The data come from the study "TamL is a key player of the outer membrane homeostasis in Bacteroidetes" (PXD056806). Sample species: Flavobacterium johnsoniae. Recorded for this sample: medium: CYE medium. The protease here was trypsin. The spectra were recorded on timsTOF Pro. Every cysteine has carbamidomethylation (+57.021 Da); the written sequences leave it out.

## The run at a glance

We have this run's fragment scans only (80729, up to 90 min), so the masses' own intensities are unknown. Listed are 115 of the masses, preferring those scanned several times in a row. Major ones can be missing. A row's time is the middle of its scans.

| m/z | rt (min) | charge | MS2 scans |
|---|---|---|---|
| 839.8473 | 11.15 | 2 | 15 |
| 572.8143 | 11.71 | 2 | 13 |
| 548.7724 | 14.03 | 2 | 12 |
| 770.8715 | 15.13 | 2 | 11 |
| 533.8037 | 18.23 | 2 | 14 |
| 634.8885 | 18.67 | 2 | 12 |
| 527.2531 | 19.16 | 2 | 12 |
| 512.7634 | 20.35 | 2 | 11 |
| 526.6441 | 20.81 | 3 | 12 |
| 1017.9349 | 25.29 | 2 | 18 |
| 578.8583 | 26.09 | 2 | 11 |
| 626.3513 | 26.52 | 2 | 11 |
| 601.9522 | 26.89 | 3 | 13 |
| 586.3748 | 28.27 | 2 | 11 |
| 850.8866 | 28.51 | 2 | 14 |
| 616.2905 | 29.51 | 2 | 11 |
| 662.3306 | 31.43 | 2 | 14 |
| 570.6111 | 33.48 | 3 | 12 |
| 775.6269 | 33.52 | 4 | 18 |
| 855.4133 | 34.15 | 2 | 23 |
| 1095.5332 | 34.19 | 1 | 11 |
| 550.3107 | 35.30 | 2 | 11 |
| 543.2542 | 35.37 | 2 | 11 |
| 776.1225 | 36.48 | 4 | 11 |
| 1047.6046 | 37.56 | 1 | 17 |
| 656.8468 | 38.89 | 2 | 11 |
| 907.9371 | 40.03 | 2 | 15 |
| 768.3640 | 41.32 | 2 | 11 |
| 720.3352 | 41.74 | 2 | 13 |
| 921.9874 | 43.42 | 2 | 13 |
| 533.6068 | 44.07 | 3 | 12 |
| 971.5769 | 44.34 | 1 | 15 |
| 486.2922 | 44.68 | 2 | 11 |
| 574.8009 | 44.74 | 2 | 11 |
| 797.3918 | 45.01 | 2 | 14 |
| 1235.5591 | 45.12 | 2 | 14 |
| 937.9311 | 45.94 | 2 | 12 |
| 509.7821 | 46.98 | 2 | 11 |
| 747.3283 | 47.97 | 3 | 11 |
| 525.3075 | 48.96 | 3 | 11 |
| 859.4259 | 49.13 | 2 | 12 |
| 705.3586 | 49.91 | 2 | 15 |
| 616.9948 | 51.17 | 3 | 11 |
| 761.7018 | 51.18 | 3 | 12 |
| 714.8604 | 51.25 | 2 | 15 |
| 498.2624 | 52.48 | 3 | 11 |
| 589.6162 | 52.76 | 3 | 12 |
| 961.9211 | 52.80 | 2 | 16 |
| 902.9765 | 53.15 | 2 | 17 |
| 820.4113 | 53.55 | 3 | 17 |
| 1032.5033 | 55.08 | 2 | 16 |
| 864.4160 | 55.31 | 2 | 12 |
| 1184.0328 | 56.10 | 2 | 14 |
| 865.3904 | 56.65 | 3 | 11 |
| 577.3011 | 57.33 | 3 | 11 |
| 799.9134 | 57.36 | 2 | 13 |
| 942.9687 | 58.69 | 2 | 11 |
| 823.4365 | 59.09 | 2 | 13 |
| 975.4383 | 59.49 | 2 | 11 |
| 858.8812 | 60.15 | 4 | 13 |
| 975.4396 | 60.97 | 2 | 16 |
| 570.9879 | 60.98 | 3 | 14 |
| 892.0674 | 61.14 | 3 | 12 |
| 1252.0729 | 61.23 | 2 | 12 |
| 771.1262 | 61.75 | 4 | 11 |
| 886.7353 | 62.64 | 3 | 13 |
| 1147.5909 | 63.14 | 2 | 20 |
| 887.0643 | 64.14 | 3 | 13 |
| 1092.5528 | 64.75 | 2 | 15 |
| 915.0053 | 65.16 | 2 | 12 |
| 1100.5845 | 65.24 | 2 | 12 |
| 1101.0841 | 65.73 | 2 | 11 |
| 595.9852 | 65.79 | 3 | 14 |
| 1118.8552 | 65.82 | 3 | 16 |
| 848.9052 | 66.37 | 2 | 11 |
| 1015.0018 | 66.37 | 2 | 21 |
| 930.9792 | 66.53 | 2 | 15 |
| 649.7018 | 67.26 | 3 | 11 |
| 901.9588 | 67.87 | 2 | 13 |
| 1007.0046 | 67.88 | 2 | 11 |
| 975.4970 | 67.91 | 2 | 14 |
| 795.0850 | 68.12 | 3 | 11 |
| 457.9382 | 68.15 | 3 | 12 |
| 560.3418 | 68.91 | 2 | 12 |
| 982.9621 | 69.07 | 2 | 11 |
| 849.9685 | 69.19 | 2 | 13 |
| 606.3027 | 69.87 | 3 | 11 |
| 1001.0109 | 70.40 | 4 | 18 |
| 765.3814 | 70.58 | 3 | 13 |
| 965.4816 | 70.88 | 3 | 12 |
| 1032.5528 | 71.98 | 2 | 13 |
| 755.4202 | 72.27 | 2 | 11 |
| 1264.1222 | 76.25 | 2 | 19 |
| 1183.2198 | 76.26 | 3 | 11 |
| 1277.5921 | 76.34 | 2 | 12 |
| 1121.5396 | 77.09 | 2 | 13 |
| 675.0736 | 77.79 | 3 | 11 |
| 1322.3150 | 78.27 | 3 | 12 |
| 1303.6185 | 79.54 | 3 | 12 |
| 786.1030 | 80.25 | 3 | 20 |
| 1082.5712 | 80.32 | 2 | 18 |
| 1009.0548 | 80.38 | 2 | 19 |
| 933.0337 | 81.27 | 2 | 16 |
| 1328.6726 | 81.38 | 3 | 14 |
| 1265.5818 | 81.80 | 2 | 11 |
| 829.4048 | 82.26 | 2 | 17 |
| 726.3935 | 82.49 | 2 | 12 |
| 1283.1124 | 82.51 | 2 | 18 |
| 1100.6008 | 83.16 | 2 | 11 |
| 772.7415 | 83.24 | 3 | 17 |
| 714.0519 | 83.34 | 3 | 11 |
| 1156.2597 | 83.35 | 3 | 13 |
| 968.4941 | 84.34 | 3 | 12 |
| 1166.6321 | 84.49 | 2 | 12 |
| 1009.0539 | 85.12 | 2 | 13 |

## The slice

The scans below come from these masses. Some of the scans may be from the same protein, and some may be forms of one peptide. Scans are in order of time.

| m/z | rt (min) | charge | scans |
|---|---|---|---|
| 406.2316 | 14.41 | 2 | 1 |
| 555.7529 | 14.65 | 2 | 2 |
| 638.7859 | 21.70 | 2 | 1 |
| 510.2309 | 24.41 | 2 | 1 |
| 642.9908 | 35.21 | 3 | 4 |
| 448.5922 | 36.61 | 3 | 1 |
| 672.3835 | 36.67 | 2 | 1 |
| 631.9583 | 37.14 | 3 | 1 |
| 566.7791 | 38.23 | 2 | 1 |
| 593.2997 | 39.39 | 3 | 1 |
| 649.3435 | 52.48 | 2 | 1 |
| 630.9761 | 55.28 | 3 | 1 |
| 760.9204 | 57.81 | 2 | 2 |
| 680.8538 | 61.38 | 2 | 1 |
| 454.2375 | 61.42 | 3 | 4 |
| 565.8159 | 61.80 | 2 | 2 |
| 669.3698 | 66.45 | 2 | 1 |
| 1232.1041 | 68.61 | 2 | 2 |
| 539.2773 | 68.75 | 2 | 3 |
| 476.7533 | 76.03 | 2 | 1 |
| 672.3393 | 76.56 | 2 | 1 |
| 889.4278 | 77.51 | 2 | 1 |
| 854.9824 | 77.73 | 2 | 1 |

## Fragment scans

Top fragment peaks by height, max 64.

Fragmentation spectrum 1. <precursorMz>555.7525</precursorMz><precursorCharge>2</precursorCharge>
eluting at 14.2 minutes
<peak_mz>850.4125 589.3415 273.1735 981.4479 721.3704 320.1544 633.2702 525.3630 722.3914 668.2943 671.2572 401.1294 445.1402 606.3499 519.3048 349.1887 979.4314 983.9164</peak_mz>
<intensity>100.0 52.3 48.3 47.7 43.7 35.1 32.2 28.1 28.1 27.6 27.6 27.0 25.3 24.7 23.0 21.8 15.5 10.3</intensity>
Identified fragments:
| m/z | ion |
|---|---|
| 519.3048 | y5 |
| 606.3499 | y6 |
| 721.3704 | y7 |
| 850.4125 | y8 |
Leading candidate: MEEDSSLTAK (confidence 0.90)
Protein: Hydrophobe/amphiphile efflux-1 (HAE1) family protein (SAMN05444388_104359, A0A1M5MZ37)

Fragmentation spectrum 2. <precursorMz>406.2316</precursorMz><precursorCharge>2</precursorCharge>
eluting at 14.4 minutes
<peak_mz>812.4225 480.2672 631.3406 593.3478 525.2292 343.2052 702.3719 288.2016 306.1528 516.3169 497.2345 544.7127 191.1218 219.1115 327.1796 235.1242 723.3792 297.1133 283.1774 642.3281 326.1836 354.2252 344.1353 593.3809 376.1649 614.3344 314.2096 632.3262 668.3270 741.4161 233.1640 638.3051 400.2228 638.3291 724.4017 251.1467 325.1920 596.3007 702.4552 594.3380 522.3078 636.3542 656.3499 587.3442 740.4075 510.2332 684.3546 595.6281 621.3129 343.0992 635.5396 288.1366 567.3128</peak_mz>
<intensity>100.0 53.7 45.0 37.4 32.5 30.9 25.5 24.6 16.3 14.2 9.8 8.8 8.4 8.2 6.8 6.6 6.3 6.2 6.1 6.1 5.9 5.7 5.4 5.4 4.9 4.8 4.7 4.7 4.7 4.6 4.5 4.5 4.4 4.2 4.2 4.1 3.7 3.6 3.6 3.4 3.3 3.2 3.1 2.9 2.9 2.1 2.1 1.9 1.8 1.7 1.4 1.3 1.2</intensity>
Identified fragments:
| m/z | ion |
|---|---|
| 219.1115 | b2 |
| 306.1528 | internal HPA |
| 326.1836 | y3-NH3 |
| 343.2052 | y3 |
| 480.2672 | y4 |
| 593.3478 | y5 |
| 723.3792 | y6-NH3 |
| 740.4075 | y6 |
Leading candidate: AFLHPAR (confidence 0.98)
Protein: Type I restriction enzyme endonuclease subunit (Fjoh_4396, A5FBL4)

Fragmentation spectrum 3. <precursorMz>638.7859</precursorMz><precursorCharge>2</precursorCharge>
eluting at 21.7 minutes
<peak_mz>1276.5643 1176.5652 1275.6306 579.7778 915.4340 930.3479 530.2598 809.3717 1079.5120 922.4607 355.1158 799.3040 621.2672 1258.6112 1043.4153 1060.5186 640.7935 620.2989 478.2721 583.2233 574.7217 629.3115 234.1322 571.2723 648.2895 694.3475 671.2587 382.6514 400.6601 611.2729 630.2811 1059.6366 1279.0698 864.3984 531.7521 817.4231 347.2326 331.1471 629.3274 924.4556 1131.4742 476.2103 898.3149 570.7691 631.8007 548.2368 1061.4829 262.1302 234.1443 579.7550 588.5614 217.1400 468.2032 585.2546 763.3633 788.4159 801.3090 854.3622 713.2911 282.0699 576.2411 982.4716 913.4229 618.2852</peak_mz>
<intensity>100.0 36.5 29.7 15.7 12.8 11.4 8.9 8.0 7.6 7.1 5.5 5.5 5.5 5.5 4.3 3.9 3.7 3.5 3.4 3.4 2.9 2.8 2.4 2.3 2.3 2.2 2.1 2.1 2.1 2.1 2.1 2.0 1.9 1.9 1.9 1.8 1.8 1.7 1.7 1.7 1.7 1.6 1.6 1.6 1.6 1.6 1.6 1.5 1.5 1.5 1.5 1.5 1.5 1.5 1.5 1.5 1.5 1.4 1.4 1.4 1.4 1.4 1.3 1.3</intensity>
Identified fragments:
| m/z | ion |
|---|---|
| 234.1443 | y2 |
| 347.2326 | y3 |
| 355.1158 | b3 |
| 468.2032 | b4 |
| 478.2721 | y4 |
| 530.2598 | y9 2+ |
| 583.2233 | b5 |
| 630.2811 | parent-NH3 2+ |
| 694.3475 | y6 |
| 799.3040 | b7 |
| 809.3717 | y7 |
| 922.4607 | y8 |
| 930.3479 | b8 |
| 1043.4153 | b9 |
| 1276.5643 | parent |
Leading candidate: GCHLDSEMISK (confidence 0.99)
Protein: Hydrogenase accessory protein HypB (Fjoh_3904, A5FD02)

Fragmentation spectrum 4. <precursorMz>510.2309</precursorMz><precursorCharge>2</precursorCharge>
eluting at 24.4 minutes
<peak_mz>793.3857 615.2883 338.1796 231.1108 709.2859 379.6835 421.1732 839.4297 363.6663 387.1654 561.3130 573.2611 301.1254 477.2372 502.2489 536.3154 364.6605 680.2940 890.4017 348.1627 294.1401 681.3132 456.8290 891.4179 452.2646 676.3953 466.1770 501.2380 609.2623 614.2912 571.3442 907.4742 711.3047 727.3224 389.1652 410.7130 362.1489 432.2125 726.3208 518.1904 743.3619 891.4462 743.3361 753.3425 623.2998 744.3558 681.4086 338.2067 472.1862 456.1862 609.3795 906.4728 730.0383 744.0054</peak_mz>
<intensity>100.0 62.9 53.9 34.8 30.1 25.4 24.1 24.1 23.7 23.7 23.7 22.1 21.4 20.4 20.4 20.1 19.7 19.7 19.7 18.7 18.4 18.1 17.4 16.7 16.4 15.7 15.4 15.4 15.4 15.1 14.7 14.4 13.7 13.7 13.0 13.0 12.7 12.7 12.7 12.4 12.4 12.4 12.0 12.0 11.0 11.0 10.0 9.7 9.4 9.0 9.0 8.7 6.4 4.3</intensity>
Identified fragments:
| m/z | ion |
|---|---|
| 338.1796 | y2 |
| 501.2380 | y3 |
| 743.3361 | y5 |
| 890.4017 | y6 |
Leading candidate: EFQNYYR (confidence 0.99)
Protein: Type I restriction enzyme endonuclease subunit (Fjoh_4396, A5FBL4)

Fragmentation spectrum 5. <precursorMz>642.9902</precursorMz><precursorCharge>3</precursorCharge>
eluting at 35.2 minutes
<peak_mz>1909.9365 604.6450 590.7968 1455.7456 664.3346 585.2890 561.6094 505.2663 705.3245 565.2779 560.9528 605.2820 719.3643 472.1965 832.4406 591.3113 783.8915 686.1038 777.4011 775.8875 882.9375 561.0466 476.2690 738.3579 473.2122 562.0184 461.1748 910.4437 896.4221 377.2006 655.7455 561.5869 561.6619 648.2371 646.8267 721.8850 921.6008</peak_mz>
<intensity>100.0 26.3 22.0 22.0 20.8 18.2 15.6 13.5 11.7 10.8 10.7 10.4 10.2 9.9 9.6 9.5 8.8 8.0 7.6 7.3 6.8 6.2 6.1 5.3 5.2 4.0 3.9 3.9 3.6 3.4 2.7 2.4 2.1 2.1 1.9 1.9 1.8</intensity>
Identified fragments:
| m/z | ion |
|---|---|
| 377.2006 | y3 |
| 472.1965 | b4 |
| 476.2690 | y4 |
| 590.7968 | y10 2+ |
| 604.6450 | y15 3+ |
| 605.2820 | b10 2+ |
| 664.3346 | y11 2+ |
| 705.3245 | internal PNHNEI |
| 719.3643 | y12-H2O 2+ |
| 775.8875 | b13 2+ |
| 783.8915 | y13-H2O 2+ |
| 832.4406 | y7 |
| 1455.7456 | y12 |
Leading candidate: DLNEKFPNHNEIVTEK (confidence 0.90)
Protein: Type I restriction enzyme endonuclease subunit (Fjoh_4396, A5FBL4)

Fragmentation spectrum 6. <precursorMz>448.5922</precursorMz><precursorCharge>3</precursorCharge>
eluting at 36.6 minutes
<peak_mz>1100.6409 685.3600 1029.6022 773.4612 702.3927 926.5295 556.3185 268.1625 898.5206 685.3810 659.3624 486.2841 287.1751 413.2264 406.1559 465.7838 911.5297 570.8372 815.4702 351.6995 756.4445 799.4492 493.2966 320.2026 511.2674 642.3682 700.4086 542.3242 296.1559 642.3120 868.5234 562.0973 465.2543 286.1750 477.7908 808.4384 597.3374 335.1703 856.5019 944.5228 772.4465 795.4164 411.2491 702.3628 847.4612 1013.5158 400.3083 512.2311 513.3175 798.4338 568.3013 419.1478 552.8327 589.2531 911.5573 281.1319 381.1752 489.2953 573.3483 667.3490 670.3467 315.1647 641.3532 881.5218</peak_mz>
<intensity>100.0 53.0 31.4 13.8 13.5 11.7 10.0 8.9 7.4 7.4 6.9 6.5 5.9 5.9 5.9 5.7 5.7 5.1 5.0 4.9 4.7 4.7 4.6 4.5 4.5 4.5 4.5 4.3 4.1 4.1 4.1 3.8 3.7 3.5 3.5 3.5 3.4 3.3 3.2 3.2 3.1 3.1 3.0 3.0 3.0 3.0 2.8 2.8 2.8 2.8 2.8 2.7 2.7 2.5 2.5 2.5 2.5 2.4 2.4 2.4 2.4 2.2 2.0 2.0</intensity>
Identified fragments:
| m/z | ion |
|---|---|
| 268.1625 | internal ATL-H2O |
| 286.1750 | internal ATL |
| 287.1751 | y4 2+ |
| 315.1647 | b3 |
| 351.6995 | y5 2+ |
| 556.3185 | y4-NH3 |
| 573.3483 | y4 |
| 685.3600 | y5-NH3 |
| 702.3927 | y5 |
| 798.4338 | y6-NH3 |
| 815.4702 | y6 |
| 911.5297 | y7-NH3 |
| 1029.6022 | y8 |
| 1100.6409 | y9 |
Leading candidate: DKATLIEEIRR (confidence 0.99)
Protein: Type I restriction enzyme endonuclease subunit (Fjoh_4396, A5FBL4)

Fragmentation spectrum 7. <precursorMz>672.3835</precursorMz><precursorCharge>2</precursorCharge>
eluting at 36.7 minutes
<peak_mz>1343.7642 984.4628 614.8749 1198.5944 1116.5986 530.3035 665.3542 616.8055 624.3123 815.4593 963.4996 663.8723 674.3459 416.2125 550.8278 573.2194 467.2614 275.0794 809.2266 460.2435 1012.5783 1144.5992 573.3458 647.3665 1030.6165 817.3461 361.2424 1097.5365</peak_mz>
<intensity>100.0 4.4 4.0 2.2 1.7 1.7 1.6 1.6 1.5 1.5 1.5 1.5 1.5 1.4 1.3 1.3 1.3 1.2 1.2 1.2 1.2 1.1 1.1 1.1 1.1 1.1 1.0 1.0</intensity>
Identified fragments:
| m/z | ion |
|---|---|
| 416.2125 | b4 |
| 550.8278 | y9 2+ |
| 573.3458 | y4 |
| 614.8749 | y10 2+ |
| 663.8723 | parent-NH3 2+ |
| 815.4593 | y6 |
| 1012.5783 | y8-NH3 |
| 1343.7642 | parent |
Leading candidate: DKATLIEEIRR (confidence 0.90)
Protein: Type I restriction enzyme endonuclease subunit (Fjoh_4396, A5FBL4)

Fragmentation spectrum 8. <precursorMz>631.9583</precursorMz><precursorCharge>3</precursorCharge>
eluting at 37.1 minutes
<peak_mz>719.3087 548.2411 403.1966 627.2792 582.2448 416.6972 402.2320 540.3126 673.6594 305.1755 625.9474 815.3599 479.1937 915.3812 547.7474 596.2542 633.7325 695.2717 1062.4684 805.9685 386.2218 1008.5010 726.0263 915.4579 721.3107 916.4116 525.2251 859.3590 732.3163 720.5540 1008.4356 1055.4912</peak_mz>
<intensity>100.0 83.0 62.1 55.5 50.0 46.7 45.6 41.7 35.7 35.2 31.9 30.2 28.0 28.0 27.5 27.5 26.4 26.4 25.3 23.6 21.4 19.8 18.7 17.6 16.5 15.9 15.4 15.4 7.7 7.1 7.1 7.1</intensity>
Identified fragments:
| m/z | ion |
|---|---|
| 402.2320 | y4 |
| 416.6972 | b8 2+ |
| 525.2251 | b5 |
| 547.7474 | b10 2+ |
| 582.2448 | b6 |
| 596.2542 | b11-H2O 2+ |
| 625.9474 | parent-H2O 3+ |
| 719.3087 | b7 |
| 1062.4684 | y10 |
Leading candidate: CGGHLGHIFDDGPEPTGK (confidence 0.90)
Protein: peptide-methionine (R)-S-oxide reductase (Fjoh_0270, A5FNB1)

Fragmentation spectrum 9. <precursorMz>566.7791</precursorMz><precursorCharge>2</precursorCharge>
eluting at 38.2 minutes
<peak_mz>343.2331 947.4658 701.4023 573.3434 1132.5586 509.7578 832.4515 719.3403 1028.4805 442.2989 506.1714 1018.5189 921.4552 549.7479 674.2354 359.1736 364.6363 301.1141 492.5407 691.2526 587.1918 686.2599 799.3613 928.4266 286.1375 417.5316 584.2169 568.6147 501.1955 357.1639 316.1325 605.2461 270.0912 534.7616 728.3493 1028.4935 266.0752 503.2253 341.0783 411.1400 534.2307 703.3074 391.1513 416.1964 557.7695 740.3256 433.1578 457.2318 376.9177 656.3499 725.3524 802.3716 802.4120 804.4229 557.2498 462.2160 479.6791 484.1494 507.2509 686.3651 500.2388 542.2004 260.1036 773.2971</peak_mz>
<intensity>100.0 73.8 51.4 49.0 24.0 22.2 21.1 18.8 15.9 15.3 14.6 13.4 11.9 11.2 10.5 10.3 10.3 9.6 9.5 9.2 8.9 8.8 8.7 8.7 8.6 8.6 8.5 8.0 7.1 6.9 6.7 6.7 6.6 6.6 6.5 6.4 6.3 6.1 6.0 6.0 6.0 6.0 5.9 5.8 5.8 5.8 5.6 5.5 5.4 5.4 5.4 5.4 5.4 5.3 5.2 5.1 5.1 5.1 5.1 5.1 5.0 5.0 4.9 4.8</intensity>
Identified fragments:
| m/z | ion |
|---|---|
| 301.1141 | b3 |
| 343.2331 | y3 |
| 359.1736 | internal QMV |
| 442.2989 | y4 |
| 506.1714 | internal DMQM |
| 509.7578 | y9 2+ |
| 542.2004 | b5-H2O |
| 557.7695 | parent-H2O 2+ |
| 573.3434 | y5 |
| 674.2354 | b6-NH3 |
| 691.2526 | b6 |
| 701.4023 | y6 |
| 773.2971 | b7-NH3 |
| 832.4515 | y7 |
| 947.4658 | y8 |
| 1018.5189 | y9 |
Leading candidate: NADMQMVPVK (confidence 0.99)
Protein: Hydrophobe/amphiphile efflux-1 (HAE1) family protein (SAMN05444388_104359, A0A1M5MZ37)

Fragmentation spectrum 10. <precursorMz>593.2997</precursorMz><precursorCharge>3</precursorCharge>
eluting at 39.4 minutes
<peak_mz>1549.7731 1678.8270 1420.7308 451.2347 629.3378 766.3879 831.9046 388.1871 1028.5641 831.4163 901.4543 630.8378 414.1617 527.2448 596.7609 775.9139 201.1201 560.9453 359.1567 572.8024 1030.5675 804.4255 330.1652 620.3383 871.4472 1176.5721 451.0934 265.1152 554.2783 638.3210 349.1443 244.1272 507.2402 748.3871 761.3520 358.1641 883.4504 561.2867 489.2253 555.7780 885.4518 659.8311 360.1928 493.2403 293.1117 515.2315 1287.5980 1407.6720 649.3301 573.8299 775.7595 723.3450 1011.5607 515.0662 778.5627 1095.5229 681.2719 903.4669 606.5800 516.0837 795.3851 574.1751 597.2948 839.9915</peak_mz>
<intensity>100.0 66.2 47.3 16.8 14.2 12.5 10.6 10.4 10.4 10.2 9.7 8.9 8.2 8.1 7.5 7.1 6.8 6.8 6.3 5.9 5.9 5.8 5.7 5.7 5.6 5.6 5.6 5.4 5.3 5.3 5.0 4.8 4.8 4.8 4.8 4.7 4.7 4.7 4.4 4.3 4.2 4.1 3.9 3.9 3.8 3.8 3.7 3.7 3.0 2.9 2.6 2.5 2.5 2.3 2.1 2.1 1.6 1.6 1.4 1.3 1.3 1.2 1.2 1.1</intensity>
Identified fragments:
| m/z | ion |
|---|---|
| 201.1201 | a2 |
| 244.1272 | internal DK |
| 293.1117 | internal EY |
| 330.1652 | a3 |
| 358.1641 | b3 |
| 414.1617 | internal PSDN |
| 451.2347 | y8 2+ |
| 527.2448 | internal PSDNL |
| 572.8024 | y10 2+ |
| 620.3383 | y11-H2O 2+ |
| 629.3378 | y11 2+ |
| 766.3879 | y13-H2O 2+ |
| 804.4255 | y7 |
| 883.4504 | y8-H2O |
| 901.4543 | y8 |
| 1011.5607 | y9-H2O |
| 1420.7308 | y12 |
| 1549.7731 | y13 |
| 1678.8270 | y14 |
Leading candidate: VEEYLDKPSDNLVEK (confidence 0.98)
Protein: Type I restriction enzyme endonuclease subunit (Fjoh_4396, A5FBL4)

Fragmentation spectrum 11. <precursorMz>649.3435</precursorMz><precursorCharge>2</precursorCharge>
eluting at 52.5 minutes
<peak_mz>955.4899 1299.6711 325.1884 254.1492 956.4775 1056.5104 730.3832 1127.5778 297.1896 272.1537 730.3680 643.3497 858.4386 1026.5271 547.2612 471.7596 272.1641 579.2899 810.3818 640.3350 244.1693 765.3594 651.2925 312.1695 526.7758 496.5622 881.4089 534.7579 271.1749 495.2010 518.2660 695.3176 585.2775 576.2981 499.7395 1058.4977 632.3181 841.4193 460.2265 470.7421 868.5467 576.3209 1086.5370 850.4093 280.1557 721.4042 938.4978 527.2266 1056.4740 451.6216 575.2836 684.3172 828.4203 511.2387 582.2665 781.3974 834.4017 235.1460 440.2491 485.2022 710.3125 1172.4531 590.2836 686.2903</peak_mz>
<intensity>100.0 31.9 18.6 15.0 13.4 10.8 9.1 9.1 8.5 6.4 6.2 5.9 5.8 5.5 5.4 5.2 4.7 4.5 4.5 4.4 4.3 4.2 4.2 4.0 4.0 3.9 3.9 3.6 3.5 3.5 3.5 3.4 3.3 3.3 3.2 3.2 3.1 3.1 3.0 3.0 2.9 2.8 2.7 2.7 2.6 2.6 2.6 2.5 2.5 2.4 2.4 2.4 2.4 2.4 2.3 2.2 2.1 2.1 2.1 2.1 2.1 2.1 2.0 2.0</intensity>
Identified fragments:
| m/z | ion |
|---|---|
| 244.1693 | a3 |
| 254.1492 | b3-H2O |
| 272.1641 | b3 |
| 325.1884 | b4-H2O |
| 440.2491 | b5 |
| 485.2022 | internal SFSY |
| 640.3350 | parent-H2O 2+ |
| 643.3497 | y5 |
| 710.3125 | internal PQSFSY |
| 730.3832 | y6 |
| 841.4193 | y7-NH3 |
| 858.4386 | y7 |
| 955.4899 | y8 |
| 1026.5271 | y9 |
| 1127.5778 | y10 |
Leading candidate: GLTAPQSFSYVK (confidence 0.99)
Protein: ASCH domain-containing protein (Fjoh_3659, A5FDQ4)

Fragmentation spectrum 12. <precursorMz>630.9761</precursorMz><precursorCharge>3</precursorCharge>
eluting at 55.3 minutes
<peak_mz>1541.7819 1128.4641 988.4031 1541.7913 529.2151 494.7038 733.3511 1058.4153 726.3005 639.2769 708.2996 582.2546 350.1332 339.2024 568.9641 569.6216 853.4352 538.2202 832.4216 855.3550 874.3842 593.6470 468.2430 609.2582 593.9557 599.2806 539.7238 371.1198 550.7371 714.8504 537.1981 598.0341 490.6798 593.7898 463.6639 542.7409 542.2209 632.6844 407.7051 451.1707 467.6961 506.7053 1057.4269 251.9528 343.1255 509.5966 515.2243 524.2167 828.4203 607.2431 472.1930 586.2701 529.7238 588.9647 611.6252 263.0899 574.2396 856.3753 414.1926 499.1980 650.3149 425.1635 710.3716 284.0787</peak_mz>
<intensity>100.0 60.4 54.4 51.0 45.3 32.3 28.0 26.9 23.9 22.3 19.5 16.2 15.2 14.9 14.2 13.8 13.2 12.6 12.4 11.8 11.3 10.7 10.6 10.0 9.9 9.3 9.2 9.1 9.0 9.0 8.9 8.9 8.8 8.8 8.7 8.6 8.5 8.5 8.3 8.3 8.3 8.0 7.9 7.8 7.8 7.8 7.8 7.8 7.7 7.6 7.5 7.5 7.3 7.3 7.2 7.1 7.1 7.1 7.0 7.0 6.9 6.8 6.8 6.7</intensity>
Identified fragments:
| m/z | ion |
|---|---|
| 350.1332 | b3 |
| 407.7051 | y7-H2O 2+ |
| 593.7898 | y10-NH3 2+ |
| 650.3149 | y11-NH3 2+ |
| 733.3511 | y6 |
| 832.4216 | y7 |
| 1541.7819 | y13 |
Leading candidate: ADYPQLELEVDEDKAR (confidence 0.60) or something else (confidence 0.40)
Protein: Hydrophobe/amphiphile efflux-1 (HAE1) family protein (SAMN05444388_104359, A0A1M5MZ37), if the peptide is right

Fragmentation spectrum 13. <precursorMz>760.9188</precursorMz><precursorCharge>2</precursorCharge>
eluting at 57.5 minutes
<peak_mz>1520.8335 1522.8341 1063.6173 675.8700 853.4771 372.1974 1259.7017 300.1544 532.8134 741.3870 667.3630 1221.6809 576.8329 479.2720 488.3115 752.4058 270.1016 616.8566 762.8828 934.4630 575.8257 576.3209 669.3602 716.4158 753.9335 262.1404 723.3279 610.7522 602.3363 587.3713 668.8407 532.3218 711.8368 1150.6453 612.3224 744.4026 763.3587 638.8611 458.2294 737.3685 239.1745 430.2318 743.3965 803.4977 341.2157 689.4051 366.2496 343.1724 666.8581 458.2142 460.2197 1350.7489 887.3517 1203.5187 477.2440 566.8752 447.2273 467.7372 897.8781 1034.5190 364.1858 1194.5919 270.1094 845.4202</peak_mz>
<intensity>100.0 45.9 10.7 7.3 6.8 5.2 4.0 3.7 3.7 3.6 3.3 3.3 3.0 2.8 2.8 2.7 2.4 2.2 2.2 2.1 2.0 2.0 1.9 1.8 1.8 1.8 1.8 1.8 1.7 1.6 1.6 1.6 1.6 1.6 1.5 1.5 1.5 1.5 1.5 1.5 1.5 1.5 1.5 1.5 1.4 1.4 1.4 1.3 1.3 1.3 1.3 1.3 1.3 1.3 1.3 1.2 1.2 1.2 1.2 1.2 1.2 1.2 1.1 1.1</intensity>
Identified fragments:
| m/z | ion |
|---|---|
| 262.1404 | y2 |
| 300.1544 | b3 |
| 430.2318 | a5 |
| 458.2294 | b5 |
| 467.7372 | b9 2+ |
| 477.2440 | internal PIHE |
| 488.3115 | y4 |
| 575.8257 | y10 2+ |
| 587.3713 | y5 |
| 602.3363 | y11-H2O 2+ |
| 666.8581 | y12-H2O 2+ |
| 667.3630 | y12-NH3 2+ |
| 675.8700 | y12 2+ |
| 716.4158 | y6 |
| 752.4058 | parent-NH3 2+ |
| 853.4771 | y7 |
| 934.4630 | b9 |
| 1063.6173 | y9 |
| 1150.6453 | y10 |
| 1221.6809 | y11 |
| 1259.7017 | b12 |
| 1350.7489 | y12 |
| 1520.8335 | parent |
Leading candidate: GLEASPIHEVLIDK (confidence 0.99)
Protein: Carbamoyl-phosphate synthase large subunit (SAMN05444388_10380, A0A1M7DXS4)

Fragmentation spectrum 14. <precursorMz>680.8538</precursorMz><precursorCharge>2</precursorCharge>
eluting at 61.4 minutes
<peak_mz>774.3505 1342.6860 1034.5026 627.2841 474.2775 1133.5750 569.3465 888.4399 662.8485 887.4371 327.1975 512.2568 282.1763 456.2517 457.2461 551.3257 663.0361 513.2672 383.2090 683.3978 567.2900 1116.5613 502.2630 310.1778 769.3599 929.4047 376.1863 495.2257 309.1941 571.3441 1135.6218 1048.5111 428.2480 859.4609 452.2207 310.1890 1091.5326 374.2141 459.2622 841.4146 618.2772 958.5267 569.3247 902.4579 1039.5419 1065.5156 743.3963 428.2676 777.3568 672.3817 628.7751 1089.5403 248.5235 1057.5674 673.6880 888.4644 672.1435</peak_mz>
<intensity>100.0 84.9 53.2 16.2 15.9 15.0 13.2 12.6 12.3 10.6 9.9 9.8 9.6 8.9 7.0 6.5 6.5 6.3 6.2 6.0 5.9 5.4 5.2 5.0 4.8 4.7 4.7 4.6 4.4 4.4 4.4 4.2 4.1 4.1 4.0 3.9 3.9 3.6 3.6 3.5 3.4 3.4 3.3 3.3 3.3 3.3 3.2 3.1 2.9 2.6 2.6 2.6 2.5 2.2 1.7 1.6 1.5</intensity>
Identified fragments:
| m/z | ion |
|---|---|
| 309.1941 | b3-H2O |
| 310.1778 | b3-NH3 |
| 327.1975 | b3 |
| 376.1863 | internal IFD |
| 383.2090 | y3 |
| 457.2461 | b4-NH3 |
| 495.2257 | y4-NH3 |
| 512.2568 | y4 |
| 567.2900 | y9 2+ |
| 569.3465 | b5-H2O |
| 627.2841 | y5 |
| 774.3505 | y6 |
| 887.4371 | y7 |
| 1034.5026 | y8 |
| 1133.5750 | y9 |
Leading candidate: QVVFIFDEAHR (confidence 0.99)
Protein: Type I restriction enzyme endonuclease subunit (Fjoh_4396, A5FBL4)

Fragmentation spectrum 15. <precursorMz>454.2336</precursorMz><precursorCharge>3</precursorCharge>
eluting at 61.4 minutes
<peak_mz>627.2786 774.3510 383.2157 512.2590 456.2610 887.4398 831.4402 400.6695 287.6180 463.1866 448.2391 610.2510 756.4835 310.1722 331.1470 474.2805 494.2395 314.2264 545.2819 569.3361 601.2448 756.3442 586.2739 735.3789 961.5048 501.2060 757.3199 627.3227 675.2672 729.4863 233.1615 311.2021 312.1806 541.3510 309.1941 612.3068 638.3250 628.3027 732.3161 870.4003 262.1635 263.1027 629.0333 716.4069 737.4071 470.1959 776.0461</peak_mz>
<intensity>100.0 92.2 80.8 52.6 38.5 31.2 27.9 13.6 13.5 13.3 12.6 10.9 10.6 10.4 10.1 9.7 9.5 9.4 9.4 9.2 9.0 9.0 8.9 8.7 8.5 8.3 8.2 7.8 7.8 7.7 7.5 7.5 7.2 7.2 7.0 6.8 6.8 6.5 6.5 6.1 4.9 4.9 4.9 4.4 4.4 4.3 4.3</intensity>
Same neutral mass as scan 14, in a different charge state and at about the same time. Recurring here: that scan's y3, y4, y5, y6 and y7.
Identified fragments:
| m/z | ion |
|---|---|
| 263.1027 | internal FD |
| 309.1941 | b3-H2O |
| 310.1722 | b3-NH3 |
| 312.1806 | y2 |
| 383.2157 | y3 |
| 448.2391 | parent-H2O 3+ |
| 456.2610 | b4-H2O |
| 463.1866 | internal FDEA |
| 474.2805 | b4 |
| 494.2395 | y4-H2O |
| 512.2590 | y4 |
| 569.3361 | b5-H2O |
| 610.2510 | y5-NH3 |
| 627.2786 | y5 |
| 716.4069 | b6-H2O |
| 756.3442 | y6-H2O |
| 757.3199 | y6-NH3 |
| 774.3510 | y6 |
| 831.4402 | b7-H2O |
| 870.4003 | y7-NH3 |
| 887.4398 | y7 |
Leading candidate: QVVFIFDEAHR (confidence 0.90)
Protein: Type I restriction enzyme endonuclease subunit (Fjoh_4396, A5FBL4)

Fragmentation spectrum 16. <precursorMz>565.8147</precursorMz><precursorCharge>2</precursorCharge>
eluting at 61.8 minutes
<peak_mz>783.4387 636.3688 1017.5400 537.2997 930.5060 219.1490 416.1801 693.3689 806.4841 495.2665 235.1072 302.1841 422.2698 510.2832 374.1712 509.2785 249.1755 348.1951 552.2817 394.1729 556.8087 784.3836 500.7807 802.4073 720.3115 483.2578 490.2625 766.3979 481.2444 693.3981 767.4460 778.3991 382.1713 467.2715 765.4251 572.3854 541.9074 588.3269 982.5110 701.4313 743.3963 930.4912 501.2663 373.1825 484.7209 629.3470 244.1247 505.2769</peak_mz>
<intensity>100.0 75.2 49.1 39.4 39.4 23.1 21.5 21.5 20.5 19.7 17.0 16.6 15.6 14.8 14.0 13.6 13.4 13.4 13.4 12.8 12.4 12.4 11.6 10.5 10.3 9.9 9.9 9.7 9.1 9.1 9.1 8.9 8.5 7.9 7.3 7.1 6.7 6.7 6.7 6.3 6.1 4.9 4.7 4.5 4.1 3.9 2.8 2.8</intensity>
Identified fragments:
| m/z | ion |
|---|---|
| 235.1072 | internal SF |
| 348.1951 | b3 |
| 422.2698 | y3 |
| 481.2444 | internal SFFV |
| 490.2625 | internal FVDK |
| 495.2665 | b4 |
| 509.2785 | y8 2+ |
| 537.2997 | y4 |
| 556.8087 | parent-H2O 2+ |
| 636.3688 | y5 |
| 765.4251 | y6-H2O |
| 783.4387 | y6 |
| 930.5060 | y7 |
| 1017.5400 | y8 |
Leading candidate: ISFFVDKFK (confidence 0.99)
Protein: Type I restriction enzyme endonuclease subunit (Fjoh_4396, A5FBL4)

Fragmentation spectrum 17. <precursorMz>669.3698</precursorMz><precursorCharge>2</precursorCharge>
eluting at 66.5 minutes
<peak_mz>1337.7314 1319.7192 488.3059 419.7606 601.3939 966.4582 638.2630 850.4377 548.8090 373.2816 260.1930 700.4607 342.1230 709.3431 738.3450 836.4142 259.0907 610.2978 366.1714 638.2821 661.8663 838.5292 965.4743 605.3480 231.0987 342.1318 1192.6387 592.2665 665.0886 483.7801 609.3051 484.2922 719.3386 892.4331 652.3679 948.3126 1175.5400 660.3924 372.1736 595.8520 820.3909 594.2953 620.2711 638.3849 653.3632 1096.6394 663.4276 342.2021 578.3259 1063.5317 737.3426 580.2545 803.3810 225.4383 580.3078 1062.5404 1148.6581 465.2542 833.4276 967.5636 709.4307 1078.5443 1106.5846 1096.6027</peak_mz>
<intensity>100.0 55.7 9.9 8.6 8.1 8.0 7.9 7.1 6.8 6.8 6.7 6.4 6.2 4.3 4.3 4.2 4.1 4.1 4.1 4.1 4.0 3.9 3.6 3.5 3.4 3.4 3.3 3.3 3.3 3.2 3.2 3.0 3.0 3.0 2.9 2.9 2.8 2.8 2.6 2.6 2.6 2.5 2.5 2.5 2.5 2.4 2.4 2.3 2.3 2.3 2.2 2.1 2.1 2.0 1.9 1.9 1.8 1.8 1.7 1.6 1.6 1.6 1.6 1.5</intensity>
Identified fragments:
| m/z | ion |
|---|---|
| 260.1930 | y2 |
| 372.1736 | b3 |
| 373.2816 | y3 |
| 483.7801 | y8 2+ |
| 488.3059 | y4 |
| 595.8520 | y10-H2O 2+ |
| 601.3939 | y5 |
| 620.2711 | b5-H2O |
| 638.2821 | b5 |
| 700.4607 | y6 |
| 719.3386 | b6-H2O |
| 737.3426 | b6 |
| 850.4377 | b7 |
| 965.4743 | b8 |
| 1078.5443 | b9 |
| 1337.7314 | parent |
Leading candidate: ELEEHVIDLLK (confidence 0.99)
Protein: Carbamoyl-phosphate synthase large subunit (SAMN05444388_10380, A0A1M7DXS4)

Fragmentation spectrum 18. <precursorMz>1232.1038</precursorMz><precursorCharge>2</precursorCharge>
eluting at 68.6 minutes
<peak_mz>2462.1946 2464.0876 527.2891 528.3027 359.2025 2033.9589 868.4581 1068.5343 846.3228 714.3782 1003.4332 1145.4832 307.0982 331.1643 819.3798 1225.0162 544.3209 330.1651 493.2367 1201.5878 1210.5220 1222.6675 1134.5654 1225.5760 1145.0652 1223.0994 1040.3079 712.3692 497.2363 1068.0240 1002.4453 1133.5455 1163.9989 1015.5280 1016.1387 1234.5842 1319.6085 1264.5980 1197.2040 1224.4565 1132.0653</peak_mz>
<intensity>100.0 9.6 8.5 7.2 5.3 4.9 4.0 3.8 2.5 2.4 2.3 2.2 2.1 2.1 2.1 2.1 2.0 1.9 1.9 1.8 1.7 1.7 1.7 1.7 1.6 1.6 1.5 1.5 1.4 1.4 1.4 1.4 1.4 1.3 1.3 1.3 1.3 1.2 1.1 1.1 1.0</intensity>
Identified fragments: none made
Leading candidate: no confident match

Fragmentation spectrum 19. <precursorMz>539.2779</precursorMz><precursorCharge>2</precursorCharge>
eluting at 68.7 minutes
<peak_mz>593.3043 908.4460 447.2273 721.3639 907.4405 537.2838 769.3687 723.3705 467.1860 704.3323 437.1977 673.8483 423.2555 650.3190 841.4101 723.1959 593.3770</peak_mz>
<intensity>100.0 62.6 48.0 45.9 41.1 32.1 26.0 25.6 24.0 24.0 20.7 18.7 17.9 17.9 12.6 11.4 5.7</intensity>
Identified fragments:
| m/z | ion |
|---|---|
| 593.3043 | y5 |
| 704.3323 | y6-NH3 |
| 721.3639 | y6 |
| 907.4405 | y7 |
Leading candidate: GIWQDFGVR (confidence 0.90)
Protein: Carbamoyl-phosphate synthase large subunit (SAMN05444388_10380, A0A1M7DXS4)

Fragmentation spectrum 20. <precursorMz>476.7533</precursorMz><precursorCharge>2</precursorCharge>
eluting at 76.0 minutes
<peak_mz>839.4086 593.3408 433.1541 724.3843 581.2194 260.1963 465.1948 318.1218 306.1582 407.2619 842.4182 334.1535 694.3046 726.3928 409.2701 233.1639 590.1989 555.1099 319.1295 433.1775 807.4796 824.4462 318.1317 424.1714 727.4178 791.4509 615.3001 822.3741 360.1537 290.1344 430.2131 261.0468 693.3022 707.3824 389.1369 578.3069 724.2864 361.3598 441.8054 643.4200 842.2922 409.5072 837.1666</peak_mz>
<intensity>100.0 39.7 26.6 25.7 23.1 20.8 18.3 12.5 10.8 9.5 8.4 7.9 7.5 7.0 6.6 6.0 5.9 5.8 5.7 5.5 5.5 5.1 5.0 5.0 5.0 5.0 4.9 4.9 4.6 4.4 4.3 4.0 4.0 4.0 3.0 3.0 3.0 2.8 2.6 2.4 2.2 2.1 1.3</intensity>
Identified fragments:
| m/z | ion |
|---|---|
| 260.1963 | y2 |
| 306.1582 | internal WF-CO |
| 334.1535 | internal WF |
| 360.1537 | b3 |
| 407.2619 | y3 |
| 433.1541 | internal DMW |
| 465.1948 | internal MWF |
| 593.3408 | y4 |
| 693.3022 | b5 |
| 724.3843 | y5 |
| 822.3741 | y6-NH3 |
| 839.4086 | y6 |
Leading candidate: IDMWFLK (confidence 0.99)
Protein: Carbamoyl-phosphate synthase large subunit (SAMN05444388_10380, A0A1M7DXS4)

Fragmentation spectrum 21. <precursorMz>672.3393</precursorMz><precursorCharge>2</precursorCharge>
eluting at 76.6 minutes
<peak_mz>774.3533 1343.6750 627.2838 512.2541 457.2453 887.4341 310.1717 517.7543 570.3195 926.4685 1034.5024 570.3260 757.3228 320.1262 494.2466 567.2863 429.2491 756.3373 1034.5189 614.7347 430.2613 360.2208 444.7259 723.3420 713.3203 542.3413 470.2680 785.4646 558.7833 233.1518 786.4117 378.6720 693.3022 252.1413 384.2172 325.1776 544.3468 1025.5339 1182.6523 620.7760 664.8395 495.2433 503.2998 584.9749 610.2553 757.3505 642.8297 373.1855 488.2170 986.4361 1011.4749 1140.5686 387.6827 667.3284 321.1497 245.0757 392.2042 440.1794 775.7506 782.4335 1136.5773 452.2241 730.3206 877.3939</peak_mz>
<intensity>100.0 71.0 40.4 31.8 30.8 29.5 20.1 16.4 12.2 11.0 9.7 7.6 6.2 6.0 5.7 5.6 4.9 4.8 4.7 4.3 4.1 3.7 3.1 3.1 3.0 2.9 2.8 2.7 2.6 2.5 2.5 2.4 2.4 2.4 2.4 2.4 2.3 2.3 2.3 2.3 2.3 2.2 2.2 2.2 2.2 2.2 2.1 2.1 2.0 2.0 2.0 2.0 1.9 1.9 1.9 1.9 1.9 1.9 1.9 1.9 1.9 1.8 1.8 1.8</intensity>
Compared with scan 15, the neutral mass is about 17.01 Da lighter. Shared peaks include that scan's y4, y5, y6 and y7.
Identified fragments:
| m/z | ion |
|---|---|
| 245.0757 | internal DE |
| 310.1717 | b3 |
| 378.6720 | y6-H2O 2+ |
| 387.6827 | y6 2+ |
| 429.2491 | a4 |
| 457.2453 | b4 |
| 494.2466 | y4-H2O |
| 512.2541 | y4 |
| 517.7543 | y8 2+ |
| 558.7833 | y9-NH3 2+ |
| 567.2863 | y9 2+ |
| 570.3260 | b5 |
| 610.2553 | y5-NH3 |
| 627.2838 | y5 |
| 756.3373 | y6-H2O |
| 757.3228 | y6-NH3 |
| 774.3533 | y6 |
| 887.4341 | y7 |
| 1034.5024 | y8 |
| 1343.6750 | parent |
Leading candidate: (pyro)-QVVFIFDEAHR (confidence 0.99)
Protein: Type I restriction enzyme endonuclease subunit (Fjoh_4396, A5FBL4)
Another precursor seems to contribute: GFDVSGFFQGVGK (2+, m/z 672.83): y4 360.2208, y9 926.4685, y10 1025.5339, y11 1140.5686

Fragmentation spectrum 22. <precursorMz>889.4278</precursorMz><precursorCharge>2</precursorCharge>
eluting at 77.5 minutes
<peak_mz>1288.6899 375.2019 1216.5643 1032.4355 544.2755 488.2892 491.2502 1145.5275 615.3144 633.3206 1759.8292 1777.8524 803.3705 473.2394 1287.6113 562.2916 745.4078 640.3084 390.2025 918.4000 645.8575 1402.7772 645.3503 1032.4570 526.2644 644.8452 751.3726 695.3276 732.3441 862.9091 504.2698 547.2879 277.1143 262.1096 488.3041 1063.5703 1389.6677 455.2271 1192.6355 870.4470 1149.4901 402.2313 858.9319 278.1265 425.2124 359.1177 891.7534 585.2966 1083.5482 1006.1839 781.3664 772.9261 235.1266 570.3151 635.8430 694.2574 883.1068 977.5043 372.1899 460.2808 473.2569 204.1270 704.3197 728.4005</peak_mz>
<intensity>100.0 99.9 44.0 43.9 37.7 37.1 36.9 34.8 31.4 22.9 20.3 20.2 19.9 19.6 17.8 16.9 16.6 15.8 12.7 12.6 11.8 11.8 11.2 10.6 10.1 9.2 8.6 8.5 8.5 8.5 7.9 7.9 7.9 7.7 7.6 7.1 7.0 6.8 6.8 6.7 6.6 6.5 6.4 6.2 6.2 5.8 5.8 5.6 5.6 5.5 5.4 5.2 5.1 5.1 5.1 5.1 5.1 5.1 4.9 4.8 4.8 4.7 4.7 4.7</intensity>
Identified fragments:
| m/z | ion |
|---|---|
| 277.1143 | b2 |
| 372.1899 | b3-H2O |
| 390.2025 | b3 |
| 473.2394 | b4-H2O |
| 491.2502 | b4 |
| 526.2644 | y4 |
| 544.2755 | b5-H2O |
| 562.2916 | b5 |
| 615.3144 | b6-H2O |
| 633.3206 | b6 |
| 640.3084 | y5 |
| 728.4005 | b7-H2O |
| 751.3726 | y13 2+ |
| 803.3705 | y6 |
| 918.4000 | y7 |
| 1032.4355 | y8 |
| 1145.5275 | y9 |
| 1216.5643 | y10 |
| 1287.6113 | y11 |
| 1777.8524 | parent |
Leading candidate: EFLTAAINDYNTMFK (confidence 0.99)
Protein: Type I restriction enzyme endonuclease subunit (Fjoh_4396, A5FBL4)
Another precursor seems to contribute: NFLIPQGFATLATPSAK (2+, m/z 888.49): b3 375.2019, y4 402.2313, b4 488.2892, y11 1063.5703, y13 1288.6899

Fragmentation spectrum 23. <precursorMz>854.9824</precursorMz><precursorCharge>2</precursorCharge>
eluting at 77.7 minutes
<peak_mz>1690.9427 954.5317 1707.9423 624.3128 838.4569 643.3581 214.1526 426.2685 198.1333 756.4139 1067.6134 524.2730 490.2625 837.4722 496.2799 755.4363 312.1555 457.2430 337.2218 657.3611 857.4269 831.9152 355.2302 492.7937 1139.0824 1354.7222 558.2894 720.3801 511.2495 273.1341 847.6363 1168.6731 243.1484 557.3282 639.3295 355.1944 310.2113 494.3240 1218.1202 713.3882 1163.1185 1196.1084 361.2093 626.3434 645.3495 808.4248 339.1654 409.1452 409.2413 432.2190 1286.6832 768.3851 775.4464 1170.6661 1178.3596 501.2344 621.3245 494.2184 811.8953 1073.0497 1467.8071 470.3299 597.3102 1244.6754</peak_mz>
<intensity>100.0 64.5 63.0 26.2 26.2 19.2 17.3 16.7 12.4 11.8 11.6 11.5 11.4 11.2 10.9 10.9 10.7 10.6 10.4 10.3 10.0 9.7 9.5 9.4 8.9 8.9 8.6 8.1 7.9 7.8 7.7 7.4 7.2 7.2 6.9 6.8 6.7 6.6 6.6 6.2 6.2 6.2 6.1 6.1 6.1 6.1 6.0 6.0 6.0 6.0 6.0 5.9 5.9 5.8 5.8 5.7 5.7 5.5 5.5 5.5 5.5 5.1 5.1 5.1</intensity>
Identified fragments:
| m/z | ion |
|---|---|
| 214.1526 | a2 |
| 337.2218 | b3-H2O |
| 355.2302 | b3 |
| 409.2413 | b4-NH3 |
| 426.2685 | b4 |
| 457.2430 | y3 |
| 524.2730 | b5-NH3 |
| 657.3611 | y5 |
| 755.4363 | b7 |
| 838.4569 | b8-H2O |
| 954.5317 | y8 |
| 1067.6134 | y9 |
| 1168.6731 | y10 |
| 1354.7222 | y12 |
| 1467.8071 | y13 |
Leading candidate: QILADTITPVSIYFK (confidence 0.99)
Protein: Anthranilate synthase component 1 (BKM63_00465, A0A1J7BYM8)

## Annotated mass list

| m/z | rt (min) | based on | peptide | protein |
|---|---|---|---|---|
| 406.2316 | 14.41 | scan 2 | AFLHPAR | Type I restriction enzyme endonuclease subunit (A5FBL4) |
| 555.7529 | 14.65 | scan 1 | MEEDSSLTAK | Hydrophobe/amphiphile efflux-1 (HAE1) family protein (A0A1M5MZ37) |
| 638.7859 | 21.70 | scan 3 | GCHLDSEMISK | Hydrogenase accessory protein HypB (A5FD02) |
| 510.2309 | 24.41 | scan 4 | EFQNYYR | Type I restriction enzyme endonuclease subunit (A5FBL4) |
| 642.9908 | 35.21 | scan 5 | DLNEKFPNHNEIVTEK | Type I restriction enzyme endonuclease subunit (A5FBL4) |
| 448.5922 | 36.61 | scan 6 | DKATLIEEIRR | Type I restriction enzyme endonuclease subunit (A5FBL4) |
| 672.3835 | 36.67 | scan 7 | DKATLIEEIRR | Type I restriction enzyme endonuclease subunit (A5FBL4) |
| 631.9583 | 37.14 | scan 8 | CGGHLGHIFDDGPEPTGK | peptide-methionine (R)-S-oxide reductase (A5FNB1) |
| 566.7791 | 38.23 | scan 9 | NADMQMVPVK | Hydrophobe/amphiphile efflux-1 (HAE1) family protein (A0A1M5MZ37) |
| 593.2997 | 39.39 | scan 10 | VEEYLDKPSDNLVEK | Type I restriction enzyme endonuclease subunit (A5FBL4) |
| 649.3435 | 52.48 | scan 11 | GLTAPQSFSYVK | ASCH domain-containing protein (A5FDQ4) |
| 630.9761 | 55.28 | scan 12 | ADYPQLELEVDEDKAR (uncertain) | Hydrophobe/amphiphile efflux-1 (HAE1) family protein (A0A1M5MZ37), if the peptide is right |
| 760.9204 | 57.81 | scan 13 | GLEASPIHEVLIDK | Carbamoyl-phosphate synthase large subunit (A0A1M7DXS4) |
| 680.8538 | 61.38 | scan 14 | QVVFIFDEAHR | Type I restriction enzyme endonuclease subunit (A5FBL4) |
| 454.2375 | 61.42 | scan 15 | QVVFIFDEAHR | Type I restriction enzyme endonuclease subunit (A5FBL4) |
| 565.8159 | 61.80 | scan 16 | ISFFVDKFK | Type I restriction enzyme endonuclease subunit (A5FBL4) |
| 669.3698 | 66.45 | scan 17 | ELEEHVIDLLK | Carbamoyl-phosphate synthase large subunit (A0A1M7DXS4) |
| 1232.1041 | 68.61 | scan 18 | unlabelled | - |
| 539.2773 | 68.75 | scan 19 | GIWQDFGVR | Carbamoyl-phosphate synthase large subunit (A0A1M7DXS4) |
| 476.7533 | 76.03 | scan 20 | IDMWFLK | Carbamoyl-phosphate synthase large subunit (A0A1M7DXS4) |
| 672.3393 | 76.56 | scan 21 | (pyro)-QVVFIFDEAHR | Type I restriction enzyme endonuclease subunit (A5FBL4) |
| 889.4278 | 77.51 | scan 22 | EFLTAAINDYNTMFK | Type I restriction enzyme endonuclease subunit (A5FBL4) |
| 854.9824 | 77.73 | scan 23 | QILADTITPVSIYFK | Anthranilate synthase component 1 (A0A1J7BYM8) |

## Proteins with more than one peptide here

- Scans 1 and 9: 2 peptides of Hydrophobe/amphiphile efflux-1 (HAE1) family protein (SAMN05444388_104359, A0A1M5MZ37). These scans cover residues 418-427 and 796-805 of its 1050 residues. Scan 12 may belong here too.
- Scans 2, 4, 5, 6, 7, 10, 14, 15, 16, 21 and 22: 8 peptides of Type I restriction enzyme endonuclease subunit (Fjoh_4396, A5FBL4). These scans cover residues 90-104, 407-417, 512-518, 610-624, 633-639, 758-773, 906-916 and 1024-1032 of its 1038 residues.
- Scans 13, 17, 19 and 20: 4 peptides of Carbamoyl-phosphate synthase large subunit (SAMN05444388_10380, A0A1M7DXS4). These scans cover residues 107-115, 196-209, 457-463 and 742-752 of its 951 residues.